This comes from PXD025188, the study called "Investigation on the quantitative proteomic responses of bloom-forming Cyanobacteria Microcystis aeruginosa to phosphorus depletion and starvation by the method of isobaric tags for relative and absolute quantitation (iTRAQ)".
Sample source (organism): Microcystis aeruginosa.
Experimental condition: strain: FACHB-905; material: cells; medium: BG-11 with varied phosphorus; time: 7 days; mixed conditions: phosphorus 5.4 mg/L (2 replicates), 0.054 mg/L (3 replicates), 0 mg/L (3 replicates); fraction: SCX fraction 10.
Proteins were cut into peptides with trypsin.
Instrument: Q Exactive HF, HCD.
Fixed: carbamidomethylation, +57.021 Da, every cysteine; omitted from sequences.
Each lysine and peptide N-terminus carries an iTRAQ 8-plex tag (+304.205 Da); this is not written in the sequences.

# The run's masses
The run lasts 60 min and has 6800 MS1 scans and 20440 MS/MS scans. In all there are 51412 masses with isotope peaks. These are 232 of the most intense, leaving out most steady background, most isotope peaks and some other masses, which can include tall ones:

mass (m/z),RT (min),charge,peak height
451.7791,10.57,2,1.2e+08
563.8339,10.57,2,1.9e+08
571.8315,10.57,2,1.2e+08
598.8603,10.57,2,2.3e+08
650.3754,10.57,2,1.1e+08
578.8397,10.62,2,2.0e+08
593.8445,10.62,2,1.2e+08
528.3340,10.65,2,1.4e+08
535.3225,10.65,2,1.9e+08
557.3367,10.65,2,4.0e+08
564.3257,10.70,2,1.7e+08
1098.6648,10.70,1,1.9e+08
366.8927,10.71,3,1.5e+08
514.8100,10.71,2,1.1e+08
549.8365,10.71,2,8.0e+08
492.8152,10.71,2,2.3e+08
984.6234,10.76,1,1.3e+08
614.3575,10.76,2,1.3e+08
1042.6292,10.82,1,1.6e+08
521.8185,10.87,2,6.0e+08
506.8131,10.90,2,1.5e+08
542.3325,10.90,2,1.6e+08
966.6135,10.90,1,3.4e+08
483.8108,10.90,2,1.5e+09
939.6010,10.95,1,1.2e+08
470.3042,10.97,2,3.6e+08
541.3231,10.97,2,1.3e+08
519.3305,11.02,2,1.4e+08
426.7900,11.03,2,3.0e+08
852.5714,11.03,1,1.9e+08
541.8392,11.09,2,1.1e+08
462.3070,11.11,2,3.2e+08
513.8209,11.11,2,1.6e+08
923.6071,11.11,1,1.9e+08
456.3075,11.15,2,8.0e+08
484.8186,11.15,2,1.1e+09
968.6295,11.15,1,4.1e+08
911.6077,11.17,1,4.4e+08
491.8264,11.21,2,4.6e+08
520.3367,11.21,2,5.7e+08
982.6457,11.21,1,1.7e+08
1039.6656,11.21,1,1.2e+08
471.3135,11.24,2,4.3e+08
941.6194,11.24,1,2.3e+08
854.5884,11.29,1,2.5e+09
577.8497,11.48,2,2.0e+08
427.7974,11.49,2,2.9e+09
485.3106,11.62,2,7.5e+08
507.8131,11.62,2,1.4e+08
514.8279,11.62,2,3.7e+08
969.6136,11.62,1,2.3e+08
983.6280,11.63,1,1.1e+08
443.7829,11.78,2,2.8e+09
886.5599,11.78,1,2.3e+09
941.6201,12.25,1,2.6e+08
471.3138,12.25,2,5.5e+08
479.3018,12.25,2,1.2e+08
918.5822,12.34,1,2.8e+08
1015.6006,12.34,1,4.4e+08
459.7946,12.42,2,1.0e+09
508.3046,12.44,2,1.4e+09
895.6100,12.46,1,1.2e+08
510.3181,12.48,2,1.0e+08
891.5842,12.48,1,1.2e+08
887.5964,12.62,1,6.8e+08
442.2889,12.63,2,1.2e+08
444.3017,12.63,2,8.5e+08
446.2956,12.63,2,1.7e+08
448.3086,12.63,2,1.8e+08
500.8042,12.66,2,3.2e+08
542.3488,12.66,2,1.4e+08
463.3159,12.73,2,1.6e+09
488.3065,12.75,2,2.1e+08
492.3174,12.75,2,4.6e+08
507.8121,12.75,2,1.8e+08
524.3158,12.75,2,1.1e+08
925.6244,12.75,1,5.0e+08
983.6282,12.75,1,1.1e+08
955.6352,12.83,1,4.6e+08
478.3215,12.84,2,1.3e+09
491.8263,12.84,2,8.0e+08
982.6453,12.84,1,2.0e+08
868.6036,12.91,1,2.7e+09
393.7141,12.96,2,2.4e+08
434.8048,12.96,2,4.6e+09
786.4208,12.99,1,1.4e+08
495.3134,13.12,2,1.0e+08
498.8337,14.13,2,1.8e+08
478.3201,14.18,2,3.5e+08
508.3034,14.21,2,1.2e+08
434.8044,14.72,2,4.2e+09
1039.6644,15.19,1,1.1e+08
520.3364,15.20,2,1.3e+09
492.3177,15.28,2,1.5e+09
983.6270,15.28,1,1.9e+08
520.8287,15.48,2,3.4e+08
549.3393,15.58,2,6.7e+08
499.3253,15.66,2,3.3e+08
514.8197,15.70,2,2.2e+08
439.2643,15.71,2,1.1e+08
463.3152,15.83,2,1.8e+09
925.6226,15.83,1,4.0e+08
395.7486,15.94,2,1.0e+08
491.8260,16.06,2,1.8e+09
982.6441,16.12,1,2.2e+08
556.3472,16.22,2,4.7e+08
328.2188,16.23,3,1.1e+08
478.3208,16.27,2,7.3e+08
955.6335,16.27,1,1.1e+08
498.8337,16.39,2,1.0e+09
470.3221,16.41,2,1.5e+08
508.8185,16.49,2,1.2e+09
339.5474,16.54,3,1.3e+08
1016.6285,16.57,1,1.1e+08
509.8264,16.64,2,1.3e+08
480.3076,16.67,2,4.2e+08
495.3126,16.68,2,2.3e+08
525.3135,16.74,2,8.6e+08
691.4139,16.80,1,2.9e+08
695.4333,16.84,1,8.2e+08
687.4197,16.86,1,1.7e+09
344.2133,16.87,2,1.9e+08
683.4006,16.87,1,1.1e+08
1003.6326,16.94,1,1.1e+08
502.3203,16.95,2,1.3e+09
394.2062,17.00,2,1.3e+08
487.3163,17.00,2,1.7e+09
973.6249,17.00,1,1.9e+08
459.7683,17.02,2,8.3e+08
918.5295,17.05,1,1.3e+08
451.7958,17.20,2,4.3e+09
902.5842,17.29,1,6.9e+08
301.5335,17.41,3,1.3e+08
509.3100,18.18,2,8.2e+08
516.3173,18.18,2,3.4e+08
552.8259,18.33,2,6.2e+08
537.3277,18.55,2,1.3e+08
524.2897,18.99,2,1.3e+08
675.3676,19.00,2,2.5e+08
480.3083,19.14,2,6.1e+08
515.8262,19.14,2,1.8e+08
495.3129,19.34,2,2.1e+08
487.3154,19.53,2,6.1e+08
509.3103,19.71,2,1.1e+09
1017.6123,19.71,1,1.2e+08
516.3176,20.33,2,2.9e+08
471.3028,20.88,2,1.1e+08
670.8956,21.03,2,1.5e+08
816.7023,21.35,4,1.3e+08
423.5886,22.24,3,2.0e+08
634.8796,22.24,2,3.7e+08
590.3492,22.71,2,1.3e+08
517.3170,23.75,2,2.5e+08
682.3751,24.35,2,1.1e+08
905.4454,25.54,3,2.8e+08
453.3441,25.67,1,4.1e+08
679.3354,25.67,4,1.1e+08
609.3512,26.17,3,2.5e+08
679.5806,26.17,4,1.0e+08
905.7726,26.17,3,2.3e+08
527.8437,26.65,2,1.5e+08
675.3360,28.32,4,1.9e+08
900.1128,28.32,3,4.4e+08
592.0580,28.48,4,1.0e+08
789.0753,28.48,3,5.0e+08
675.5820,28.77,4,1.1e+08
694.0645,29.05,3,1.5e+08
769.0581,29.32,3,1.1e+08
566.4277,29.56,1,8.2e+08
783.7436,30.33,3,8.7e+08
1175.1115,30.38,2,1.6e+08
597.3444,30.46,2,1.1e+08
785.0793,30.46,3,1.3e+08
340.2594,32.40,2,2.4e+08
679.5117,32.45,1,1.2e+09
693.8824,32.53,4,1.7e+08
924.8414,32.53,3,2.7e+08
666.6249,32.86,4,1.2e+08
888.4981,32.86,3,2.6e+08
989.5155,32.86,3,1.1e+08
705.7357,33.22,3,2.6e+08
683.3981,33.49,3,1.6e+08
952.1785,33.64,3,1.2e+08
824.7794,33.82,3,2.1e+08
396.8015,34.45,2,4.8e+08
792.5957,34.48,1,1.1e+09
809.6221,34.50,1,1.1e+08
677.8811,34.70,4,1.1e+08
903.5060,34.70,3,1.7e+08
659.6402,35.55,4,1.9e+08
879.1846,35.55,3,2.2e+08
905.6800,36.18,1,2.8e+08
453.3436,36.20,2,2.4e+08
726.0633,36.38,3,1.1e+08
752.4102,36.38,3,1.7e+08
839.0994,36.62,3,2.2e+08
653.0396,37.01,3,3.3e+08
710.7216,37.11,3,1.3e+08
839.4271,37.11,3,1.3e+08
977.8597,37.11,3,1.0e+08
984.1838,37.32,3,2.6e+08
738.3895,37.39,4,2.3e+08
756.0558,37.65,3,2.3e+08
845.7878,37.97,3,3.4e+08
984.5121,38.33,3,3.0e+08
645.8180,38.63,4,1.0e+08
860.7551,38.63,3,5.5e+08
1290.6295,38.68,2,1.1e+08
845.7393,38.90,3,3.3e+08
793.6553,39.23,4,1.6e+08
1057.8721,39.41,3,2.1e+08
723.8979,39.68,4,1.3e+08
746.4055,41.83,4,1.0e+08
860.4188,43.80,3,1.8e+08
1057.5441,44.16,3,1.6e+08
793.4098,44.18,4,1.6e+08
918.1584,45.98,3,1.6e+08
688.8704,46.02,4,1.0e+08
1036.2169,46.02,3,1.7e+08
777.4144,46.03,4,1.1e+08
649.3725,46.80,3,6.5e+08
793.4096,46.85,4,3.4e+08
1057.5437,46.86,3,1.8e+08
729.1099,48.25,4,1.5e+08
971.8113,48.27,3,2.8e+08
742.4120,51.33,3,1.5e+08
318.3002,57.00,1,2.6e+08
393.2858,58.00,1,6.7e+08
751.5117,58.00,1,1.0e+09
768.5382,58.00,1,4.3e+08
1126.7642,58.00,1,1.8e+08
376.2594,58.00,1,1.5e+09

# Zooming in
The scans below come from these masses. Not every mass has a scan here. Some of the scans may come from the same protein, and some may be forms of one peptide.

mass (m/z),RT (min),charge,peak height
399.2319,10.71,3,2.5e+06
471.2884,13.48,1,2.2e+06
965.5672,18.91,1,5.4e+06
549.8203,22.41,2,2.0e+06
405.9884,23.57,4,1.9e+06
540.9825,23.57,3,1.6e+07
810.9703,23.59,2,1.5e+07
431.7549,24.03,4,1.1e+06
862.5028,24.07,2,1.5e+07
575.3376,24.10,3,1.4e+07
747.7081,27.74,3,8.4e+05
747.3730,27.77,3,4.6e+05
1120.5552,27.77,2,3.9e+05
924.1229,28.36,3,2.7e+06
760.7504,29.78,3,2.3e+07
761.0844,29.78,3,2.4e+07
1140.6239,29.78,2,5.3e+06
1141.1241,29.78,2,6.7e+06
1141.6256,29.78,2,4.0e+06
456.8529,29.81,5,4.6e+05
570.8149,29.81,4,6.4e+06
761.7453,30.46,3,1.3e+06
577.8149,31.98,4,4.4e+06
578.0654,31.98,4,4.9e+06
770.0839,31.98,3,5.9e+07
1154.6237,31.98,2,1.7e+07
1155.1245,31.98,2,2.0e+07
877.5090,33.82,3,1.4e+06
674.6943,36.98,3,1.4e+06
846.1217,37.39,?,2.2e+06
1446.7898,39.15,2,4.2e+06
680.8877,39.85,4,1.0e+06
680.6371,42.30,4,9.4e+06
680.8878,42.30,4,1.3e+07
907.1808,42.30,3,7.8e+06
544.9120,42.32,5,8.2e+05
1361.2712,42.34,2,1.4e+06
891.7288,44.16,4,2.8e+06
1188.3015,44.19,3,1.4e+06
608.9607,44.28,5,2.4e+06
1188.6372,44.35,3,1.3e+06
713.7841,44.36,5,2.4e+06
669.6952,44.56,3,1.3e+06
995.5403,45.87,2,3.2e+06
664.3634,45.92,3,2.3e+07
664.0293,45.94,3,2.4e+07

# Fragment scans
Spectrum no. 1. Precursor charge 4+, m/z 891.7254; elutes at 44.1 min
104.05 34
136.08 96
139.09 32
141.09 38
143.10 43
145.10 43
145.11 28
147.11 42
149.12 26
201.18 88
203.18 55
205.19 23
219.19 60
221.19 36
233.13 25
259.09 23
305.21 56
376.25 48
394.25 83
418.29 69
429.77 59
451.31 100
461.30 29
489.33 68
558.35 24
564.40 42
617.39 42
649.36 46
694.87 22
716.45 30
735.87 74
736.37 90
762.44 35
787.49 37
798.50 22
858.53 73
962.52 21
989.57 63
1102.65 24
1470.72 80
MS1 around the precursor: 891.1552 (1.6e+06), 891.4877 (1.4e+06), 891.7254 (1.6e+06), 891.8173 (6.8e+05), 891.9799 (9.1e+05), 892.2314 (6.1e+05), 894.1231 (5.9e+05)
Labelled peaks: 451.31: y1 +K; 564.40: y2 +L; 798.50: y4 +SF; 694.87: y9²⁺; 418.29: b1 +L; 489.33: b2 +A; 649.36: b3 +C; 762.44: b4 +L; 962.52: b6 +EA; 136.08: Y immonium; 305.21: tag ion
Top hit: LACLEAGADDYFLKPYN(deam)SQSFLK
Probability correct: 0.60
Alternative assignments: LACLEAGADDYFLKPYNSQ(deam)SFLK [0.20]; LACLEAGADDYFLKPYNSQSFLK via the M+1 peak [0.05]
Deamidation and a 13C precursor both add about 1 Da.
From: Two-component response regulator OmpR subfamily (MAE_15900, B0JV78)

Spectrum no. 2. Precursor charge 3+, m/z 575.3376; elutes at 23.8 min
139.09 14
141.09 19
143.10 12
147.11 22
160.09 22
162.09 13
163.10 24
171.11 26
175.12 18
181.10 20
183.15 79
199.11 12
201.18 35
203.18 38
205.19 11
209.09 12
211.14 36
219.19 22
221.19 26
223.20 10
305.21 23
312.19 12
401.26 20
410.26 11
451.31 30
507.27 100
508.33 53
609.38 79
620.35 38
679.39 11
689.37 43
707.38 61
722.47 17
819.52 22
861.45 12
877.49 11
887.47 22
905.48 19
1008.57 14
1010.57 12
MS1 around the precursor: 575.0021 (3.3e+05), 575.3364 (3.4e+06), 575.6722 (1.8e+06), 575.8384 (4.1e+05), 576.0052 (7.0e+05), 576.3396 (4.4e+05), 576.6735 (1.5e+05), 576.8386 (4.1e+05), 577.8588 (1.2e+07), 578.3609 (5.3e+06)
Labelled peaks: 451.31: y1 +K; 508.33: y2 +G; 609.38: y3 +T; 722.47: y4 +L; 819.52: y5 +P; 410.26: y5²⁺; 507.27: b2 +SD; 620.35: b3 +I; 707.38: b4 +S; 905.48: b6 +PT; 401.26: y5-H2O²⁺; 689.37: b4-H2O; 887.47: b6-H2O; 679.39: a4; 877.49: a6; 171.11: int. PT-CO; 181.10: int. PT-H2O; 183.15: int. PL-CO; 199.11: int. PT; 211.14: int. PL; 312.19: int. TPL; 305.21: tag ion
Top hit: SDISPTPLTGK
Probability correct: 0.99
From: Transcriptional regulator (MAE_13690, B0JU03)

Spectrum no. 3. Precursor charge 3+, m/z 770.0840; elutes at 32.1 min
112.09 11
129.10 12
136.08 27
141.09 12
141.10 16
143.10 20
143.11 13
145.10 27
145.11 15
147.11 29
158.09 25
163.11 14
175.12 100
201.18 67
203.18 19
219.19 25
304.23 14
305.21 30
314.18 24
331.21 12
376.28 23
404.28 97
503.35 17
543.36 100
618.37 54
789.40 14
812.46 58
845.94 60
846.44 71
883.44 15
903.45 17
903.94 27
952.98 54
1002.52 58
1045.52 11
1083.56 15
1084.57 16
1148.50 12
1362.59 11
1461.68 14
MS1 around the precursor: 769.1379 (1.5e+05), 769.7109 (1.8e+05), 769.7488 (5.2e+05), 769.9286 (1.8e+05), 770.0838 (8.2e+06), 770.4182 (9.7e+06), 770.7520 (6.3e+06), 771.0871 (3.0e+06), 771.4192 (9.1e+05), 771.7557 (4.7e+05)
Labelled peaks: 175.12: y1 +R; 331.21: y3 +GV; 543.36: y5 +VI; 812.46: y8 +PGD; 789.40: y14²⁺; 845.94: y15²⁺ +I; 903.45: y16²⁺ +D; 952.98: y17²⁺ +V; 404.28: b1 +V; 503.35: b2 +V; 618.37: b3 +D; 883.44: b13²⁺; 158.09: y1-NH3; 314.18: y3-NH3; 376.28: a1; 112.09: R-NH3 immonium; 136.08: Y immonium; 305.21: tag ion; 846.44: y15²⁺ isotope; 903.94: y16²⁺ isotope
Top hit: VVDIASYQCRPGDVIGVR
Probability correct: 0.90
From: Small ribosomal subunit protein uS4 (rpsD, B0JLP1)

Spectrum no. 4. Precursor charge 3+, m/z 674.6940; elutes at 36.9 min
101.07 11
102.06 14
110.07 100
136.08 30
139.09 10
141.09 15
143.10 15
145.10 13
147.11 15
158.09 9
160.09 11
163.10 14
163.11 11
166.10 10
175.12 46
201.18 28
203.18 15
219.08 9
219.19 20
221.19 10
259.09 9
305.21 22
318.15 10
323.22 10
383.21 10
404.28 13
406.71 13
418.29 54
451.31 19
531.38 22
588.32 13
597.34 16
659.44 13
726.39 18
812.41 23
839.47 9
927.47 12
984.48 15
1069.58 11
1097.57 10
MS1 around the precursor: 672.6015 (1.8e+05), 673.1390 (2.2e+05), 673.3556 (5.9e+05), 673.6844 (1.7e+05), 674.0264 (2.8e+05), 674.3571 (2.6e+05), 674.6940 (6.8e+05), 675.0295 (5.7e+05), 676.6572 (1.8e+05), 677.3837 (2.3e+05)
Labelled peaks: 175.12: y1 +R; 383.21: y3 +AH; 597.34: y5 +TL; 726.39: y6 +E; 839.47: y7 +I; 418.29: b1 +I; 531.38: b2 +L; 659.44: b3 +Q; 158.09: y1-NH3; 101.07: Q immonium; 102.06: E immonium; 110.07: H immonium
Top hit: ILQTEM(ox)M(ox)IETLAHR
Probability correct: 0.99
From: Global nitrogen regulator (ntcA, B0JRG0)

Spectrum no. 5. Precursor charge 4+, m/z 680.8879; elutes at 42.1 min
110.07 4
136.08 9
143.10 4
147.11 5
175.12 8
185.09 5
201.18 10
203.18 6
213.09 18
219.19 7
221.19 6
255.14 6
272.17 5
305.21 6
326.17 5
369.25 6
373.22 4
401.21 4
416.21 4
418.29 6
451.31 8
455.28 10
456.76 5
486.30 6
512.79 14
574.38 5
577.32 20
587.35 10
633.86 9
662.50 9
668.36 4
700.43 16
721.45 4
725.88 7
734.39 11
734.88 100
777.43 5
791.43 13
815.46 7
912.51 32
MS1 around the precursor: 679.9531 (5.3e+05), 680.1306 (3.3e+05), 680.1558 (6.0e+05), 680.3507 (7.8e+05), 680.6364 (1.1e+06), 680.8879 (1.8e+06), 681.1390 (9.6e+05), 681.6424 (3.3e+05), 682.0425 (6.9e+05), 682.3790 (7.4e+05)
Labelled peaks: 175.12: y1 +R; 272.17: y2 +P; 373.22: y3 +T; 486.30: y4 +L; 587.35: y5 +T; 700.43: y6 +L; 815.46: y7 +D; 912.51: y8 +P; 456.76: y8²⁺; 369.25: b1²⁺ +K; 455.28: b3²⁺ +GD; 512.79: b4²⁺ +D; 577.32: b5²⁺ +E; 633.86: b6²⁺ +I; 734.88: b8²⁺ +SD; 791.43: b9²⁺ +I; 255.14: y2-NH3; 668.36: b7-H2O²⁺; 725.88: b8-H2O²⁺; 185.09: int. PD-CO; 213.09: int. PD; 326.17: int. LPD; 305.21: tag ion
Top hit: KGDDEISDILLPDLTLTPR via the M+1 peak
Probability correct: 0.99
From: Putative restriction endonuclease domain-containing protein (MAE_30800, B0JKW3)

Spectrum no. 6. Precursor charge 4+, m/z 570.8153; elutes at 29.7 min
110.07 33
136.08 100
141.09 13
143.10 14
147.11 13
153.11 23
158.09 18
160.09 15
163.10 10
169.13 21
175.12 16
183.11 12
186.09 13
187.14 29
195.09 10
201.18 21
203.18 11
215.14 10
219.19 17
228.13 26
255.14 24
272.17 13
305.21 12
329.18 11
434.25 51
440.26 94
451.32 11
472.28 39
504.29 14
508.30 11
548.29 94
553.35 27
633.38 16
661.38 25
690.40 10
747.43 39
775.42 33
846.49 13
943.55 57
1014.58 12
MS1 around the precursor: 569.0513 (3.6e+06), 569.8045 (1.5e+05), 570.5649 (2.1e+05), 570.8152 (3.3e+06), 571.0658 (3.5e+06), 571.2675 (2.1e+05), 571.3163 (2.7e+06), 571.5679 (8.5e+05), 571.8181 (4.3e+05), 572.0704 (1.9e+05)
Labelled peaks: 175.12: y1 +R; 272.17: y2 +P; 440.26: y4 +PA; 553.35: y5 +L; 690.40: y6 +H; 747.43: y7 +G; 846.49: y8 +V; 943.55: y9 +P; 472.28: y9²⁺; 1014.58: y10 +A; 434.25: b1 +E; 548.29: b2 +N; 661.38: b3 +L; 775.42: b4 +N; 158.09: y1-NH3; 255.14: y2-NH3; 633.38: a3; 186.09: int. NA; 187.14: int. TL-CO; 195.09: int. GH; 215.14: int. TL; 228.13: int. NL; 329.18: int. TLN; 504.29: int. PVGHL; 110.07: H immonium; 136.08: Y immonium
Top hit: ENLNYTLNAPVGHLPAPR
Probability correct: 0.99
From: Periplasmic protein (MAE_40910, B0JR44)

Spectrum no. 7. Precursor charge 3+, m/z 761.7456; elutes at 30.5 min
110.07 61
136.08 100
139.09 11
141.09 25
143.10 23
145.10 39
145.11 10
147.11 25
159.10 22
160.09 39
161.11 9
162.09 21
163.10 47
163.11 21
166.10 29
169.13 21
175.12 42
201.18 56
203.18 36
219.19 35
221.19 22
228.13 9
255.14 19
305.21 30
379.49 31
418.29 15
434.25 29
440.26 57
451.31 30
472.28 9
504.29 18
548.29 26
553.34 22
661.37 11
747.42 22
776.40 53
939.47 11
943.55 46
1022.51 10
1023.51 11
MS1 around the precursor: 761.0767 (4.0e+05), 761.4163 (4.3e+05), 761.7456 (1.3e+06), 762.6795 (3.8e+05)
Labelled peaks: 175.12: y1 +R; 440.26: y4 +PAP; 553.34: y5 +L; 747.42: y7 +GH; 943.55: y9 +PV; 472.28: y9²⁺; 434.25: b1 +E; 548.29: b2 +N; 661.37: b3 +L; 776.40: b4 +N(deam); 939.47: b5 +Y; 255.14: y2-NH3; 1022.51: b6-H2O; 1023.51: b6-NH3; 228.13: int. NL; 504.29: int. PVGHL; 110.07: H immonium; 136.08: Y immonium; 305.21: tag ion
Top hit: ENLN(deam)YTLNAPVGHLPAPR via the M+2 peak
Probability correct: 0.75
From: Periplasmic protein (MAE_40910, B0JR44), if the peptide is right

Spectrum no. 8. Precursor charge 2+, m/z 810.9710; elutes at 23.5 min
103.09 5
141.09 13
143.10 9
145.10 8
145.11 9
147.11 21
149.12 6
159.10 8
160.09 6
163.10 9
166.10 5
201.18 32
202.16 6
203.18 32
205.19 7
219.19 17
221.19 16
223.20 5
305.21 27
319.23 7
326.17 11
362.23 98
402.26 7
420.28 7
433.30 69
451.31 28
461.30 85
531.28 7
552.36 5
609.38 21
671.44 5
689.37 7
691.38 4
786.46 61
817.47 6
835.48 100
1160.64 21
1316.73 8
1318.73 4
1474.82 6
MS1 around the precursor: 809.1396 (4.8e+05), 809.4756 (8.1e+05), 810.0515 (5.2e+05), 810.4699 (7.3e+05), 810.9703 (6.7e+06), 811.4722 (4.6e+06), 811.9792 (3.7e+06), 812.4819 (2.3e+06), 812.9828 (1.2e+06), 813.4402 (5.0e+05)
Labelled peaks: 451.31: y1 +K; 552.36: y2 +T; 609.38: y3 +G; 835.48: y5 +PE; 1160.64: y8 +PLD; 362.23: b1 +G; 461.30: b2 +V; 671.44: b4 +PL; 786.46: b5 +D; 817.47: y5-H2O; 433.30: a2; 326.17: int. PLD; 305.21: tag ion
Top hit: GVPLDPEGTK
Probability correct: 0.99
From: Transcriptional regulator (MAE_13690, B0JU03)

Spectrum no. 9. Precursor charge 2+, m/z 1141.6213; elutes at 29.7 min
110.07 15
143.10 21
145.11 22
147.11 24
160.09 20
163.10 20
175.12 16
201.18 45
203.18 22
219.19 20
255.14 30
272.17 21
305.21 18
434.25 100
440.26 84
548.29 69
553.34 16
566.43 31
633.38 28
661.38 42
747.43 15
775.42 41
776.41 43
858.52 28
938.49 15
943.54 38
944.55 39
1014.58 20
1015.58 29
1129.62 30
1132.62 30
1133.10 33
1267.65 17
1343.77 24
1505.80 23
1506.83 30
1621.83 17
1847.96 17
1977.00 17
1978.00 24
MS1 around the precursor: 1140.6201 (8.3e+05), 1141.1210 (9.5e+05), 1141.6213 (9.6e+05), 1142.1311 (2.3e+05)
Labelled peaks: 175.12: y1 +R; 272.17: y2 +P; 440.26: y4 +PA; 553.34: y5 +L; 747.43: y7 +GH; 943.54: y9 +PV; 1014.58: y10 +A; 1129.62: y11 +N(deam); 1506.83: y14 +YTL; 1847.96: y17 +NLN; 434.25: b1 +E; 548.29: b2 +N; 661.38: b3 +L; 775.42: b4 +N; 938.49: b5 +Y; 1267.65: b8 +TLN(deam); 255.14: y2-NH3; 633.38: a3; 1132.62: precursor-NH3²⁺; 110.07: H immonium; 305.21: tag ion; 944.55: y9 isotope; 1015.58: y10 isotope
Top hit: ENLNYTLN(deam)APVGHLPAPR via the M+1 peak
Probability correct: 0.85
Alternative assignments: ENLNYTLNAPVGHLPAPR via the M+2 peak [0.05]
Deamidation and a 13C precursor both add about 1 Da.
From: Periplasmic protein (MAE_40910, B0JR44)

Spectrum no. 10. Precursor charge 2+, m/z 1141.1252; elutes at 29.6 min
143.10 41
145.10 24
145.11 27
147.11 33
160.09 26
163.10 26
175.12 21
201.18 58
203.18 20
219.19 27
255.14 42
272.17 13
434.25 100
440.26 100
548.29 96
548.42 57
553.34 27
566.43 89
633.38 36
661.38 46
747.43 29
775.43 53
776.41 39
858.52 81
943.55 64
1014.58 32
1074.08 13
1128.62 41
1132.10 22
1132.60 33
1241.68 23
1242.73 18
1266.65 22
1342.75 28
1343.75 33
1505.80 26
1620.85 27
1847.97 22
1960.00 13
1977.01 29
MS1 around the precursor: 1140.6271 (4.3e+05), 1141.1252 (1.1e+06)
Labelled peaks: 175.12: y1 +R; 272.17: y2 +P; 440.26: y4 +PA; 553.34: y5 +L; 747.43: y7 +GH; 943.55: y9 +PV; 1014.58: y10 +A; 1128.62: y11 +N; 1342.75: y13 +TL; 1505.80: y14 +Y; 434.25: b1 +E; 548.29: b2 +N; 661.38: b3 +L; 775.43: b4 +N; 1266.65: b8; 255.14: y2-NH3; 633.38: a3; 1132.10: precursor-NH3²⁺; 1132.60: precursor-NH3²⁺ isotope; 1343.75: y13 isotope
Top hit: ENLNYTLNAPVGHLPAPR via the M+1 peak
Probability correct: 0.95
From: Periplasmic protein (MAE_40910, B0JR44)

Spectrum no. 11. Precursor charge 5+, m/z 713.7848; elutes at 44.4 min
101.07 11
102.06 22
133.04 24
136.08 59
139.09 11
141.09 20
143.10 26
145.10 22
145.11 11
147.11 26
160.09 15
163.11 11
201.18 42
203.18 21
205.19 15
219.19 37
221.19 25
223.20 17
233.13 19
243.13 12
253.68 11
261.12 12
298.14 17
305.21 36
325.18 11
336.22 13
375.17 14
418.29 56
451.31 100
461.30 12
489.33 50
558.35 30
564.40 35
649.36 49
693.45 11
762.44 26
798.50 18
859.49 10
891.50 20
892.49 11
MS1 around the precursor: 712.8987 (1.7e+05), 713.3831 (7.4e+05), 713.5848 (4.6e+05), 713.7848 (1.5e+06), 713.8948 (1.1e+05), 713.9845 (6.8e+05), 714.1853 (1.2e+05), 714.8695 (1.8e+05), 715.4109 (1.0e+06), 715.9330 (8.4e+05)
Labelled peaks: 451.31: y1 +K; 564.40: y2 +L; 798.50: y4 +SF; 418.29: b1 +L; 489.33: b2 +A; 649.36: b3 +C; 762.44: b4 +L; 891.50: b5 +E; 693.45: y3-H2O; 233.13: int. PY-CO; 243.13: int. LE; 261.12: int. PY; 375.17: int. PYN; 101.07: Q immonium; 102.06: E immonium; 133.04: C(cam) immonium; 136.08: Y immonium; 305.21: tag ion
Top hit: LACLEAGADDYFLKPYNSQSFLK via the M+2 peak
Probability correct: 0.70
Alternative assignments: LACLEAGADDYFLKPYN(deam)SQSFLK via the M+1 peak [0.15]
Deamidation and a 13C precursor both add about 1 Da.
From: Two-component response regulator OmpR subfamily (MAE_15900, B0JV78)

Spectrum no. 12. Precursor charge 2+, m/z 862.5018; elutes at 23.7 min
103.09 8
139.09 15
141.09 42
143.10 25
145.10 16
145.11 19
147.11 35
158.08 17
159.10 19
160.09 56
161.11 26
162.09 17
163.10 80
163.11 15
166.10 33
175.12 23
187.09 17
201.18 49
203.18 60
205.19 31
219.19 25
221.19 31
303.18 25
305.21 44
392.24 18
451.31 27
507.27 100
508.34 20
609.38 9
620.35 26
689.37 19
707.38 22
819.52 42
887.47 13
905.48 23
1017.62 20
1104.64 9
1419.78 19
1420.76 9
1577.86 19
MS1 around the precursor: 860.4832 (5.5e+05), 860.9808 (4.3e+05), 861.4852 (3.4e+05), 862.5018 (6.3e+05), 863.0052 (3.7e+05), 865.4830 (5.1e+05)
The same neutral mass as scan 2, in a different charge state and at about the same time. The peaks in common include that scan's b2, b3, b4, b6, y1, y2, y3 and y5.
Labelled peaks: 451.31: y1 +K; 508.34: y2 +G; 609.38: y3 +T; 819.52: y5 +PL; 1017.62: y7 +PT; 1104.64: y8 +S; 392.24: b1 +S; 507.27: b2 +D; 620.35: b3 +I; 707.38: b4 +S; 905.48: b6 +PT; 689.37: b4-H2O; 887.47: b6-H2O; 305.21: tag ion
Top hit: SDISPTPLTGK
Probability correct: 0.99
From: Transcriptional regulator (MAE_13690, B0JU03)

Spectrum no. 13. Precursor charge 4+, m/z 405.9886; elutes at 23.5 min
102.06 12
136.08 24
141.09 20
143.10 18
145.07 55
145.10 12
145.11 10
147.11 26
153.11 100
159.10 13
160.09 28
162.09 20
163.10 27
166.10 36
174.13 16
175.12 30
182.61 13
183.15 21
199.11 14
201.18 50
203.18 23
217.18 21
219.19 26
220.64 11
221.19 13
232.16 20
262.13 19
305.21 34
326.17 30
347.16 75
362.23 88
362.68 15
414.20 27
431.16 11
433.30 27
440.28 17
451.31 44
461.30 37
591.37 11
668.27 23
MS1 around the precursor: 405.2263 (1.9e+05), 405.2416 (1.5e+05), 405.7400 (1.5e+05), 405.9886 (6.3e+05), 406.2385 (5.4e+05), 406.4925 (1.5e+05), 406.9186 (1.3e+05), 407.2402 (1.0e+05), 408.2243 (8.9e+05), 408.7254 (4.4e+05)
Same neutral mass as scan 8, at another charge and at about the same time. Shared peaks include that scan's b1, b2 and y1.
Labelled peaks: 451.31: y1 +K; 362.23: b1 +G; 461.30: b2 +V; 591.37: y3-H2O; 433.30: a2; 102.06: E immonium
Top hit: GVPLDPEGTK
Probability correct: 0.90
From: Transcriptional regulator (MAE_13690, B0JU03)

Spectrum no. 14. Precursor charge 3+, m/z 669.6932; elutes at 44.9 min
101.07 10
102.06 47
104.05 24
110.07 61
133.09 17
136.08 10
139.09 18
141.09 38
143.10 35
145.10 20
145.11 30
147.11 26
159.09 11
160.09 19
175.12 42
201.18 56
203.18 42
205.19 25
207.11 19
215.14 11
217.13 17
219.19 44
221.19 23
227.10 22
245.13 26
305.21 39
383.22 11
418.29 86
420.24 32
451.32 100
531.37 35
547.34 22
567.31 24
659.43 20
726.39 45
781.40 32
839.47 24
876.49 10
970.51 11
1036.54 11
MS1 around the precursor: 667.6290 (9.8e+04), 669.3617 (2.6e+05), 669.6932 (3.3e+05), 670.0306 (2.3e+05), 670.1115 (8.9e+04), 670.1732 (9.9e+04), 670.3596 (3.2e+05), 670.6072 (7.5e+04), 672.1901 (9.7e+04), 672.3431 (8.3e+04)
Labelled peaks: 175.12: y1 +R; 383.22: y3 +AH; 726.39: y6 +ETL; 839.47: y7 +I; 420.24: y7²⁺; 970.51: y8 +M; 418.29: b1 +I; 531.37: b2 +L; 659.43: b3 +Q; 1036.54: b6 +TEM(ox); 101.07: Q immonium; 102.06: E immonium; 104.05: M immonium; 110.07: H immonium; 305.21: tag ion
Top hit: ILQTEM(ox)MIETLAHR via the M+1 peak
Probability correct: 0.95
From: Global nitrogen regulator (ntcA, B0JRG0)

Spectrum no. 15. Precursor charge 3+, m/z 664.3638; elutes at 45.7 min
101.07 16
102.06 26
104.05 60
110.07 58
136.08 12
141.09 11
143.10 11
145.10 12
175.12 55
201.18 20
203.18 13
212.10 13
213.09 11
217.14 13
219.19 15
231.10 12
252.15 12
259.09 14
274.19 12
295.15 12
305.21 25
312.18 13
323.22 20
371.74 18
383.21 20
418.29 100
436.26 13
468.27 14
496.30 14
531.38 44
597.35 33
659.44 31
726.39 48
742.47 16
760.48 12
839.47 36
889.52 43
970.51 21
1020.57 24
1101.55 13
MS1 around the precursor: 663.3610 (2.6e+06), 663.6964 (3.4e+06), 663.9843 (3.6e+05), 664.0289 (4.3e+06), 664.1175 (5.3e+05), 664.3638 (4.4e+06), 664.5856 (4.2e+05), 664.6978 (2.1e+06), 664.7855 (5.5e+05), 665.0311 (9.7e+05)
Labelled peaks: 175.12: y1 +R; 312.18: y2 +H; 383.21: y3 +A; 496.30: y4 +L; 597.35: y5 +T; 726.39: y6 +E; 839.47: y7 +I; 970.51: y8 +M; 1101.55: y9 +M; 418.29: b1 +I; 531.38: b2 +L; 659.44: b3 +Q; 760.48: b4 +T; 889.52: b5 +E; 1020.57: b6 +M; 295.15: y2-NH3; 742.47: b4-H2O; 213.09: int. TE-H2O; 231.10: int. TE; 101.07: Q immonium; 102.06: E immonium; 104.05: M immonium; 110.07: H immonium
Top hit: ILQTEMMIETLAHR via the M+1 peak
Probability correct: 0.99
From: Global nitrogen regulator (ntcA, B0JRG0)

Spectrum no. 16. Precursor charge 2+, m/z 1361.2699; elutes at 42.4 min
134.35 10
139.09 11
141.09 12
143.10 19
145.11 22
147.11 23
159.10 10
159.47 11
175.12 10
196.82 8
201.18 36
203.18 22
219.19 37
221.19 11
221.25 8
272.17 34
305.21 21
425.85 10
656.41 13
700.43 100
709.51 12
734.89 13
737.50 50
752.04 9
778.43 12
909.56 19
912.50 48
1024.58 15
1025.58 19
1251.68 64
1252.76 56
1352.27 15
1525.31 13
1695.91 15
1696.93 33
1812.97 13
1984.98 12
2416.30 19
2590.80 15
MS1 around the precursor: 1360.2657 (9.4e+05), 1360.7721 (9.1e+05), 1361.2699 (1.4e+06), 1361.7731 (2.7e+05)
Labelled peaks: 175.12: y1 +R; 272.17: y2 +P; 700.43: y6; 912.50: y8 +PD; 1025.58: y9 +L; 737.50: b1 +K; 909.56: b3 +GD; 1024.58: b4 +D; 709.51: a1; 305.21: tag ion
Top hit: KGDDEISDILLPDLTLTPR via the M+2 peak
Probability correct: 0.90
From: Putative restriction endonuclease domain-containing protein (MAE_30800, B0JKW3)

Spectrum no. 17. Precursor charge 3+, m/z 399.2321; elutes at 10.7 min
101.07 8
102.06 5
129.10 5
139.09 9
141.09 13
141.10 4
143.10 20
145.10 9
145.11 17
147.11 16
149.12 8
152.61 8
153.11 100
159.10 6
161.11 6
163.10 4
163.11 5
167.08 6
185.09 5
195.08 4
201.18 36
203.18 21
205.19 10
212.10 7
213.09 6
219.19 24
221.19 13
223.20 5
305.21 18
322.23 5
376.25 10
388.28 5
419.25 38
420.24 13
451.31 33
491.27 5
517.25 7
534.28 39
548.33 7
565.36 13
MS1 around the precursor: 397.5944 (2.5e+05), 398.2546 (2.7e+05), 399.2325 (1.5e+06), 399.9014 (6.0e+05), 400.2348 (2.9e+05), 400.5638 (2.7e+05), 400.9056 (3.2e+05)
Labelled peaks: 419.25: b2 +GG; 534.28: b3 +D
Top hit: GGDGIVAFR
Probability correct: 0.55
From: GTPase Obg (obg, B0JI21), if the peptide is right

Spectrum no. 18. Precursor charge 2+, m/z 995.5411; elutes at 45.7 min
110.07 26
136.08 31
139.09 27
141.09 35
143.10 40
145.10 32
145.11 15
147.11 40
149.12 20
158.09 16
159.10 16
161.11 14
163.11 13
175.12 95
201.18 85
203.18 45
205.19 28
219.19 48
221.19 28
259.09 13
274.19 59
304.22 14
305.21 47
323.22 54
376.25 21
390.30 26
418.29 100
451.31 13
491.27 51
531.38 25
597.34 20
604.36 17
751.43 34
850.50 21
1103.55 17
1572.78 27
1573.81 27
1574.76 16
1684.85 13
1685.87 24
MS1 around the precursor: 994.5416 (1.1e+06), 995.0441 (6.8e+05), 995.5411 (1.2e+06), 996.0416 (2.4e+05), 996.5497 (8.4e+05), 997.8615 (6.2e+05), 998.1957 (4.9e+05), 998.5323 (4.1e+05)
Compared with scan 4, this peptide measures about 31.99 Da lighter. Recurring here: scan 4's b1, b2, y1 and y5.
Labelled peaks: 175.12: y1 +R; 597.34: y5; 1572.78: y13; 418.29: b1 +I; 531.38: b2 +L; 158.09: y1-NH3; 390.30: a1; 110.07: H immonium
Top hit: ILQTEMMIETLAHR
Probability correct: 0.90
From: Global nitrogen regulator (ntcA, B0JRG0)

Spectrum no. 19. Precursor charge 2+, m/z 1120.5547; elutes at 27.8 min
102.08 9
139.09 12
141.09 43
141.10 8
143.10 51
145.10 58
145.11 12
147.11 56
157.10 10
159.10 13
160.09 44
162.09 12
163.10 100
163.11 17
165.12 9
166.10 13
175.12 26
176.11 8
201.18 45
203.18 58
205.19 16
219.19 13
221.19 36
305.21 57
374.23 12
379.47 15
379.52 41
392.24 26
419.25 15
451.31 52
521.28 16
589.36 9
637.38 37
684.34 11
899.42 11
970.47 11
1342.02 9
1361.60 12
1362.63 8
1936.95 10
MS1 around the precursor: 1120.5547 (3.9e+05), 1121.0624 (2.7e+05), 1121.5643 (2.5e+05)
Labelled peaks: 451.31: y1 +K; 637.38: y3 +GE; 392.24: b1 +S; 521.28: b2 +E; 684.34: b3 +Y; 899.42: b5 +SQ; 970.47: b6 +A; 1361.60: b9 +EFD
Top hit: SEYSQAEFDEIGEK
Probability correct: 0.99
From: 4-hydroxy-3-methylbut-2-en-1-yl diphosphate synthase (ferredoxin) (ispG, B0JJJ8)

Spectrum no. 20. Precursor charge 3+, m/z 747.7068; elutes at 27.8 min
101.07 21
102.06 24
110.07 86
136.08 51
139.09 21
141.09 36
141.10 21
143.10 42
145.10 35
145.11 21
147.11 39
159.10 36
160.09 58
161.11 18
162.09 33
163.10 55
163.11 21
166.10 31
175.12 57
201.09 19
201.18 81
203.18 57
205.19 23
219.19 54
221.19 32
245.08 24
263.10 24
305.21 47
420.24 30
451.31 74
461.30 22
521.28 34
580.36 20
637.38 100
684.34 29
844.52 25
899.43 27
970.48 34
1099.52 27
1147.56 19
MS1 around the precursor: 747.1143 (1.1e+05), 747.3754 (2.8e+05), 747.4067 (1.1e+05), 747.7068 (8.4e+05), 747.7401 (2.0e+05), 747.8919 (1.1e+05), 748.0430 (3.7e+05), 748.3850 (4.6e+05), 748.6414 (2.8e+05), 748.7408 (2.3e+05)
Labelled peaks: 451.31: y1 +K; 580.36: y2 +E; 637.38: y3 +G; 521.28: b2 +SE; 684.34: b3 +Y; 899.43: b5 +SQ; 970.48: b6 +A; 1099.52: b7 +E; 101.07: Q immonium; 102.06: E immonium; 136.08: Y immonium; 305.21: tag ion
Top hit: SEYSQAEFDEIGEK via the M+1 peak
Probability correct: 0.99
From: 4-hydroxy-3-methylbut-2-en-1-yl diphosphate synthase (ferredoxin) (ispG, B0JJJ8)

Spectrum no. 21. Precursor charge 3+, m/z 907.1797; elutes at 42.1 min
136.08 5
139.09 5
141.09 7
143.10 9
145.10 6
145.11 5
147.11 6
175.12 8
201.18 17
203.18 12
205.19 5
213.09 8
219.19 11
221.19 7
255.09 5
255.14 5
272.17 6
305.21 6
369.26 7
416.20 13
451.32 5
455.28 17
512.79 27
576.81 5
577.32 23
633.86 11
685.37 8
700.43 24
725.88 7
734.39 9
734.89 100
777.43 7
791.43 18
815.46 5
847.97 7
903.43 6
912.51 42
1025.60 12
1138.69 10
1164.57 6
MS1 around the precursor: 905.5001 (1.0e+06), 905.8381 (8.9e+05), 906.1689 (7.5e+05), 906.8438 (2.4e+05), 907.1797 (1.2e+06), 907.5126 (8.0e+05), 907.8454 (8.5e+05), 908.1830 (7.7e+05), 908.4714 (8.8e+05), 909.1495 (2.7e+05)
Labelled peaks: 175.12: y1 +R; 272.17: y2 +P; 700.43: y6; 815.46: y7 +D; 912.51: y8 +P; 1025.60: y9 +L; 1138.69: y10 +L; 369.26: b1²⁺ +K; 455.28: b3²⁺ +GD; 512.79: b4²⁺ +D; 577.32: b5²⁺ +E; 633.86: b6²⁺ +I; 734.89: b8²⁺ +SD; 791.43: b9²⁺ +I; 847.97: b10²⁺ +L; 255.14: y2-NH3; 725.88: b8-H2O²⁺; 213.09: int. PD; 305.21: tag ion
Top hit: KGDDEISDILLPDLTLTPR
Probability correct: 0.99
From: Putative restriction endonuclease domain-containing protein (MAE_30800, B0JKW3)

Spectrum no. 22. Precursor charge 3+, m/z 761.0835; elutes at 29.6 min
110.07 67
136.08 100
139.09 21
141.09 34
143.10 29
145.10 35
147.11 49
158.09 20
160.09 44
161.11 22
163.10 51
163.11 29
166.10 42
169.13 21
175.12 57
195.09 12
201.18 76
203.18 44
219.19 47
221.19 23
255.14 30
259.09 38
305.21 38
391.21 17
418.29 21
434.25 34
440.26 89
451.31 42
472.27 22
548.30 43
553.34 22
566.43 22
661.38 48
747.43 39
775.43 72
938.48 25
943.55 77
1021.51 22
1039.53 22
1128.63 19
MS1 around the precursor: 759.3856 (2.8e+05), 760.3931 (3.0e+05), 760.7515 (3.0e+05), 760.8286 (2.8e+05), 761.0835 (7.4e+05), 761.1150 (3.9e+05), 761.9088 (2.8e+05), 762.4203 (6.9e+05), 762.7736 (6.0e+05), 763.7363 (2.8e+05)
Labelled peaks: 175.12: y1 +R; 440.26: y4 +PAP; 553.34: y5 +L; 747.43: y7 +GH; 943.55: y9 +PV; 472.27: y9²⁺; 1128.63: y11 +NA; 434.25: b1 +E; 548.30: b2 +N; 661.38: b3 +L; 775.43: b4 +N; 938.48: b5 +Y; 1039.53: b6 +T; 158.09: y1-NH3; 255.14: y2-NH3; 1021.51: b6-H2O; 195.09: int. GH; 391.21: int. PVGH; 110.07: H immonium; 136.08: Y immonium
Top hit: ENLNYTLNAPVGHLPAPR via the M+1 peak
Probability correct: 0.99
From: Periplasmic protein (MAE_40910, B0JR44)

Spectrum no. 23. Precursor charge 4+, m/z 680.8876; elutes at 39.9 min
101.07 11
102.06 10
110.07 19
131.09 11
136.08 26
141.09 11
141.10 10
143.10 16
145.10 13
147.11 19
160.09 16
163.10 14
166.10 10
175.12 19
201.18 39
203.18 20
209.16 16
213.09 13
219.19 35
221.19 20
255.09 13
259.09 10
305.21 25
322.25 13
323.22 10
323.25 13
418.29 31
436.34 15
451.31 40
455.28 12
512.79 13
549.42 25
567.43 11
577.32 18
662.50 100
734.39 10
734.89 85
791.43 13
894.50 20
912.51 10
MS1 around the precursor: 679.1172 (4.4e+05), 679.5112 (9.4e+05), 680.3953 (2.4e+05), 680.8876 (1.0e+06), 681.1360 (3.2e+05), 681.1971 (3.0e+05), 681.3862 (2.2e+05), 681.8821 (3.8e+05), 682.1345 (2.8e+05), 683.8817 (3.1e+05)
Labelled peaks: 175.12: y1 +R; 912.51: y8; 455.28: b3²⁺ +KGD; 512.79: b4²⁺ +D; 577.32: b5²⁺ +E; 734.89: b8²⁺ +ISD; 791.43: b9²⁺ +I; 894.50: y8-H2O; 102.06: E immonium; 305.21: tag ion
Top hit: KGDDEISDILLPDLTLTPR via the M+1 peak
Probability correct: 0.85
From: Putative restriction endonuclease domain-containing protein (MAE_30800, B0JKW3)

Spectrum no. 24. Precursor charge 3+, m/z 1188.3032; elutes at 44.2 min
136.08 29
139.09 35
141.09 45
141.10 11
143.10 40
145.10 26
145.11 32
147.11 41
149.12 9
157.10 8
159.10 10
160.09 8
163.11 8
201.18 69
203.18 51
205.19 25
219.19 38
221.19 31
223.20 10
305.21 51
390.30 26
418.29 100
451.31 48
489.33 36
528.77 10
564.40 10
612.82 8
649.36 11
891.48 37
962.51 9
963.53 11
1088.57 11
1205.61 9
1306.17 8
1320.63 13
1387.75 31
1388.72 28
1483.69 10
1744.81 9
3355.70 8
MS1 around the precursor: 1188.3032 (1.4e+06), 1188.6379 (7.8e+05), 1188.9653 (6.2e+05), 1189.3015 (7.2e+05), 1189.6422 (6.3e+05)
Labelled peaks: 451.31: y1 +K; 564.40: y2 +L; 1387.75: y9; 418.29: b1 +L; 489.33: b2 +A; 649.36: b3 +C; 891.48: b5 +LE; 962.51: b6 +A; 1205.61: b9 +GAD; 1320.63: b10 +D; 1483.69: b11 +Y; 1088.57: b14²⁺ +FLK; 390.30: a1; 136.08: Y immonium; 305.21: tag ion
Top hit: LACLEAGADDYFLKPYNSQSFLK
Probability correct: 0.99
From: Two-component response regulator OmpR subfamily (MAE_15900, B0JV78)

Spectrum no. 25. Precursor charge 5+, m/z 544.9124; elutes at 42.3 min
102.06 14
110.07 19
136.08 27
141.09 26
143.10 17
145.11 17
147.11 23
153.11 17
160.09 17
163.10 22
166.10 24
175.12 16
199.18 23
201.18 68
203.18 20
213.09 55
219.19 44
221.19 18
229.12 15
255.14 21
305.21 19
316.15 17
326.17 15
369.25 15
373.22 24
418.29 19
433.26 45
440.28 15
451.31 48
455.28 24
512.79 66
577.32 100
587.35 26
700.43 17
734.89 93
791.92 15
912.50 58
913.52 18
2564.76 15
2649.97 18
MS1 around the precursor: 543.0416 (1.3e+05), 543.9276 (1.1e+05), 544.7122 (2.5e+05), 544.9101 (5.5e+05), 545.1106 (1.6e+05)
Labelled peaks: 175.12: y1 +R; 373.22: y3 +TP; 587.35: y5 +TL; 700.43: y6 +L; 912.50: y8 +PD; 455.28: b3²⁺ +KGD; 512.79: b4²⁺ +D; 577.32: b5²⁺ +E; 734.89: b8²⁺ +ISD; 255.14: y2-NH3; 316.15: int. ISD; 326.17: int. LPD; 102.06: E immonium
Top hit: KGDDEISDILLPDLTLTPR via the M+1 peak
Probability correct: 0.99
From: Putative restriction endonuclease domain-containing protein (MAE_30800, B0JKW3)

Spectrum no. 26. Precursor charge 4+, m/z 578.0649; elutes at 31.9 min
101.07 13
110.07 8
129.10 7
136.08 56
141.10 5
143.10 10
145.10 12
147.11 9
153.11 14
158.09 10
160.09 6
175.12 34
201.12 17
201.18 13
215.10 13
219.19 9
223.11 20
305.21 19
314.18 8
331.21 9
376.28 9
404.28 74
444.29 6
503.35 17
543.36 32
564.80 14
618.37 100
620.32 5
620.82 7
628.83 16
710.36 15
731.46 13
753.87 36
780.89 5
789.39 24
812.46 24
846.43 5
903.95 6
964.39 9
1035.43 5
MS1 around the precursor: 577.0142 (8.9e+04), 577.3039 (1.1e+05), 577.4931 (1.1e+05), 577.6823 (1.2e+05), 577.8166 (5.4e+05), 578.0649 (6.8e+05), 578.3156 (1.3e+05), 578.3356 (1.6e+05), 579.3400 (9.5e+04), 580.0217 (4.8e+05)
Labelled peaks: 175.12: y1 +R; 331.21: y3 +GV; 444.29: y4 +I; 543.36: y5 +V; 812.46: y8 +PGD; 564.80: y10²⁺ +CR; 628.83: y11²⁺ +Q; 710.36: y12²⁺ +Y; 753.87: y13²⁺ +S; 789.39: y14²⁺ +A; 404.28: b1 +V; 503.35: b2 +V; 618.37: b3 +D; 731.46: b4 +I; 158.09: y1-NH3; 314.18: y3-NH3; 620.32: y11-NH3²⁺; 376.28: a1; 215.10: int. VD; 101.07: Q immonium; 136.08: Y immonium; 305.21: tag ion; 620.82: y11-NH3²⁺ isotope
Top hit: VVDIASYQCRPGDVIGVR via the M+1 peak
Probability correct: 0.99
From: Small ribosomal subunit protein uS4 (rpsD, B0JLP1)

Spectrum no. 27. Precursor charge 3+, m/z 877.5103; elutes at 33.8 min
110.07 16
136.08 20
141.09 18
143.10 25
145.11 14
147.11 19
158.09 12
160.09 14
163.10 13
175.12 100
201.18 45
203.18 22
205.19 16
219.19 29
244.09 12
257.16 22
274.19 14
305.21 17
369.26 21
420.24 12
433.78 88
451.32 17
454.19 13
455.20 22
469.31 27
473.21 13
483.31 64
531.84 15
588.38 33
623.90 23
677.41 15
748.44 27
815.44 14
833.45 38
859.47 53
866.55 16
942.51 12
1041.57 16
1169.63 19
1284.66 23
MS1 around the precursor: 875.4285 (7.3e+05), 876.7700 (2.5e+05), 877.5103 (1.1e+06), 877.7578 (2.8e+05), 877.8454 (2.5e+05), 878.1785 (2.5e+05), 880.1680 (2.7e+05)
Labelled peaks: 175.12: y1 +R; 942.51: y7; 1041.57: y8 +V; 1169.63: y9 +Q; 1284.66: y10 +N(deam); 369.26: b1²⁺ +K; 866.55: b2 +E; 433.78: b2²⁺; 483.31: b3²⁺ +V; 531.84: b4²⁺ +P; 588.38: b5²⁺ +L; 623.90: b6²⁺ +A; 158.09: y1-NH3; 244.09: int. N(deam)Q; 136.08: Y immonium
Top hit: KEVPLAVN(deam)QVQYSLLYR via the M+1 peak
Probability correct: 0.85
From: Aldo/keto reductase (MAE_16060, B0JV94)

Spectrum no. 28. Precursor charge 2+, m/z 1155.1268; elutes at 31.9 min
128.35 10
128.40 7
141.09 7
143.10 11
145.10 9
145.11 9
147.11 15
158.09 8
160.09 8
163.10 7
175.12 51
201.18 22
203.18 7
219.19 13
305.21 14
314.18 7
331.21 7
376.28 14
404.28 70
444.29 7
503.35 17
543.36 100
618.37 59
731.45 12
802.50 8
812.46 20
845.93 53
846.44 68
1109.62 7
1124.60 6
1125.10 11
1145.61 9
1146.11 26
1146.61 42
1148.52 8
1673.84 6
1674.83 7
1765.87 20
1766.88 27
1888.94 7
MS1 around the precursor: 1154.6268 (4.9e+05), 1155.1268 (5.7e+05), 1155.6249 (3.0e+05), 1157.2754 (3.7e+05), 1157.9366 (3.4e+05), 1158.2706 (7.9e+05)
Labelled peaks: 175.12: y1 +R; 331.21: y3 +GV; 444.29: y4 +I; 543.36: y5 +V; 812.46: y8 +PGD; 845.93: y15²⁺; 404.28: b1 +V; 503.35: b2 +V; 618.37: b3 +D; 731.45: b4 +I; 802.50: b5 +A; 1765.87: b13; 158.09: y1-NH3; 314.18: y3-NH3; 1673.84: y15-NH3; 376.28: a1; 1145.61: precursor-H2O²⁺; 1146.11: precursor-NH3²⁺; 305.21: tag ion; 846.44: y15²⁺ isotope; 1146.61: precursor-NH3²⁺ isotope; 1674.83: y15-NH3 isotope; 1766.88: b13 isotope
Top hit: VVDIASYQCRPGDVIGVR via the M+1 peak
Probability correct: 0.99
From: Small ribosomal subunit protein uS4 (rpsD, B0JLP1)

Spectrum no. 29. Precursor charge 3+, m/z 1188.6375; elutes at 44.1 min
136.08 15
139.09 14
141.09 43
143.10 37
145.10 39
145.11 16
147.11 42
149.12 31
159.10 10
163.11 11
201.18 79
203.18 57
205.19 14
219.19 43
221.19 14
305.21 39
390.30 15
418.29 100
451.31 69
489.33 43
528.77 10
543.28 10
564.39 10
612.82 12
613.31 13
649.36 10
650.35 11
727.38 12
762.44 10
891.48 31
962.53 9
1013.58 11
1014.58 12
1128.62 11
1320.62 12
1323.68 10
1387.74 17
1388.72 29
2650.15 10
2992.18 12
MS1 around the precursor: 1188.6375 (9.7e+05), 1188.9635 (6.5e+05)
Labelled peaks: 451.31: y1 +K; 564.39: y2 +L; 1013.58: y6; 1387.74: y9 +PYN; 418.29: b1 +L; 489.33: b2 +A; 649.36: b3 +C; 762.44: b4 +L; 891.48: b5 +E; 962.53: b6 +A; 1320.62: b10; 390.30: a1; 136.08: Y immonium; 305.21: tag ion; 1014.58: y6 isotope
Top hit: LACLEAGADDYFLKPYNSQSFLK via the M+1 peak
Probability correct: 0.80
Alternative assignments: LACLEAGADDYFLKPYN(deam)SQSFLK [0.15]
Deamidation and a 13C precursor both add about 1 Da.
From: Two-component response regulator OmpR subfamily (MAE_15900, B0JV78)

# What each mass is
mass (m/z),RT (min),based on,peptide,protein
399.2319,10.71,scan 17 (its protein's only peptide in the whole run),GGDGIVAFR (uncertain),"obg, if the peptide is right (rests on one peptide)"
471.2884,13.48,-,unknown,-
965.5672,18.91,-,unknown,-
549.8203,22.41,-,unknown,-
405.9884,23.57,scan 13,GVPLDPEGTK,Transcriptional regulator (B0JU03)
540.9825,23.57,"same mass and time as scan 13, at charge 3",GVPLDPEGTK,Transcriptional regulator (B0JU03)
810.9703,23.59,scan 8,GVPLDPEGTK,Transcriptional regulator (B0JU03)
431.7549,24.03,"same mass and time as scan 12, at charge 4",SDISPTPLTGK,Transcriptional regulator (B0JU03)
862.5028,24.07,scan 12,SDISPTPLTGK,Transcriptional regulator (B0JU03)
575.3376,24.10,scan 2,SDISPTPLTGK,Transcriptional regulator (B0JU03)
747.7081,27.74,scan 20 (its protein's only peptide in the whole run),SEYSQAEFDEIGEK via the M+1 peak,ispG (rests on one peptide)
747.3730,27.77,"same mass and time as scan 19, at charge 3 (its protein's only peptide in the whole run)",SEYSQAEFDEIGEK,ispG (rests on one peptide)
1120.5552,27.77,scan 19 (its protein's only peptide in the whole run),SEYSQAEFDEIGEK,ispG (rests on one peptide)
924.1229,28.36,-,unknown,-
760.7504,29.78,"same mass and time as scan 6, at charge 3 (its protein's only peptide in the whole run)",ENLNYTLNAPVGHLPAPR,Periplasmic protein (B0JR44) (rests on one peptide)
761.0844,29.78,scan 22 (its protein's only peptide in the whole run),ENLNYTLNAPVGHLPAPR via the M+1 peak,Periplasmic protein (B0JR44) (rests on one peptide)
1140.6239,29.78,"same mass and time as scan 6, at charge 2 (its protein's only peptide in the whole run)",ENLNYTLNAPVGHLPAPR,Periplasmic protein (B0JR44) (rests on one peptide)
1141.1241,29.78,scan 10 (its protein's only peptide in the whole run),ENLNYTLNAPVGHLPAPR via the M+1 peak,Periplasmic protein (B0JR44) (rests on one peptide)
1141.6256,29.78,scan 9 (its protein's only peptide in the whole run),ENLNYTLN(deam)APVGHLPAPR via the M+1 peak,Periplasmic protein (B0JR44) (rests on one peptide)
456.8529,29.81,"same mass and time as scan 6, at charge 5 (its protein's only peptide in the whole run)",ENLNYTLNAPVGHLPAPR,Periplasmic protein (B0JR44) (rests on one peptide)
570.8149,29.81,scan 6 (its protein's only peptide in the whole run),ENLNYTLNAPVGHLPAPR,Periplasmic protein (B0JR44) (rests on one peptide)
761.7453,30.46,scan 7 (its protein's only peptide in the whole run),ENLN(deam)YTLNAPVGHLPAPR via the M+2 peak (uncertain),"Periplasmic protein (B0JR44), if the peptide is right (rests on one peptide)"
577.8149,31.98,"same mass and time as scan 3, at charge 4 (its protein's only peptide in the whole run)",VVDIASYQCRPGDVIGVR,rpsD (rests on one peptide)
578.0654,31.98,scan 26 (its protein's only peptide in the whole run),VVDIASYQCRPGDVIGVR via the M+1 peak,rpsD (rests on one peptide)
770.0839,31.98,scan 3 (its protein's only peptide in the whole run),VVDIASYQCRPGDVIGVR,rpsD (rests on one peptide)
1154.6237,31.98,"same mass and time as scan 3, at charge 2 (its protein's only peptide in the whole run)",VVDIASYQCRPGDVIGVR,rpsD (rests on one peptide)
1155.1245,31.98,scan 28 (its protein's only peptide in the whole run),VVDIASYQCRPGDVIGVR via the M+1 peak,rpsD (rests on one peptide)
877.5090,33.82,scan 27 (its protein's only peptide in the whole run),KEVPLAVN(deam)QVQYSLLYR via the M+1 peak,Aldo/keto reductase (B0JV94) (rests on one peptide)
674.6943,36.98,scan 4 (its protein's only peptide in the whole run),ILQTEM(ox)M(ox)IETLAHR,ntcA (rests on one peptide)
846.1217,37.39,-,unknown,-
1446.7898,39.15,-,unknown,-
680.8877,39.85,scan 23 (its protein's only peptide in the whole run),KGDDEISDILLPDLTLTPR via the M+1 peak,Putative restriction endonuclease domain-containing protein (B0JKW3) (rests on one peptide)
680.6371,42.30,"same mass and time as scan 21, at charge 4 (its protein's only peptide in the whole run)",KGDDEISDILLPDLTLTPR,Putative restriction endonuclease domain-containing protein (B0JKW3) (rests on one peptide)
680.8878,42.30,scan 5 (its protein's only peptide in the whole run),KGDDEISDILLPDLTLTPR via the M+1 peak,Putative restriction endonuclease domain-containing protein (B0JKW3) (rests on one peptide)
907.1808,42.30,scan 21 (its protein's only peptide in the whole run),KGDDEISDILLPDLTLTPR,Putative restriction endonuclease domain-containing protein (B0JKW3) (rests on one peptide)
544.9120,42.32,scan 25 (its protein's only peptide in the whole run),KGDDEISDILLPDLTLTPR via the M+1 peak,Putative restriction endonuclease domain-containing protein (B0JKW3) (rests on one peptide)
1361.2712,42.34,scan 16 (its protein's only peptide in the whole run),KGDDEISDILLPDLTLTPR via the M+2 peak,Putative restriction endonuclease domain-containing protein (B0JKW3) (rests on one peptide)
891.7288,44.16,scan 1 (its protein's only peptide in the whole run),LACLEAGADDYFLKPYN(deam)SQSFLK (uncertain),Two-component response regulator OmpR subfamily (B0JV78) (rests on one peptide)
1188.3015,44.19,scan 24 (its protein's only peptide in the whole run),LACLEAGADDYFLKPYNSQSFLK,Two-component response regulator OmpR subfamily (B0JV78) (rests on one peptide)
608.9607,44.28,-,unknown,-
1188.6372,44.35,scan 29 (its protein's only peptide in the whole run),LACLEAGADDYFLKPYNSQSFLK via the M+1 peak (uncertain),Two-component response regulator OmpR subfamily (B0JV78) (rests on one peptide)
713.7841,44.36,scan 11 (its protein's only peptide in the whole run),LACLEAGADDYFLKPYNSQSFLK via the M+2 peak (uncertain),Two-component response regulator OmpR subfamily (B0JV78) (rests on one peptide)
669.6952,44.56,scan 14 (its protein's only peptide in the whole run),ILQTEM(ox)MIETLAHR via the M+1 peak,ntcA (rests on one peptide)
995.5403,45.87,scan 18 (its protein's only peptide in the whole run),ILQTEMMIETLAHR,ntcA (rests on one peptide)
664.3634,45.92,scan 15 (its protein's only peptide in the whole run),ILQTEMMIETLAHR via the M+1 peak,ntcA (rests on one peptide)
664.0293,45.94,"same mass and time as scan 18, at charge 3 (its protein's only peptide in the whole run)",ILQTEMMIETLAHR,ntcA (rests on one peptide)

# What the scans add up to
- Scans 2, 8, 12 and 13: 2 peptides of Transcriptional regulator (MAE_13690, B0JU03). These scans cover residues 2-12 and 60-69 of its 128 residues.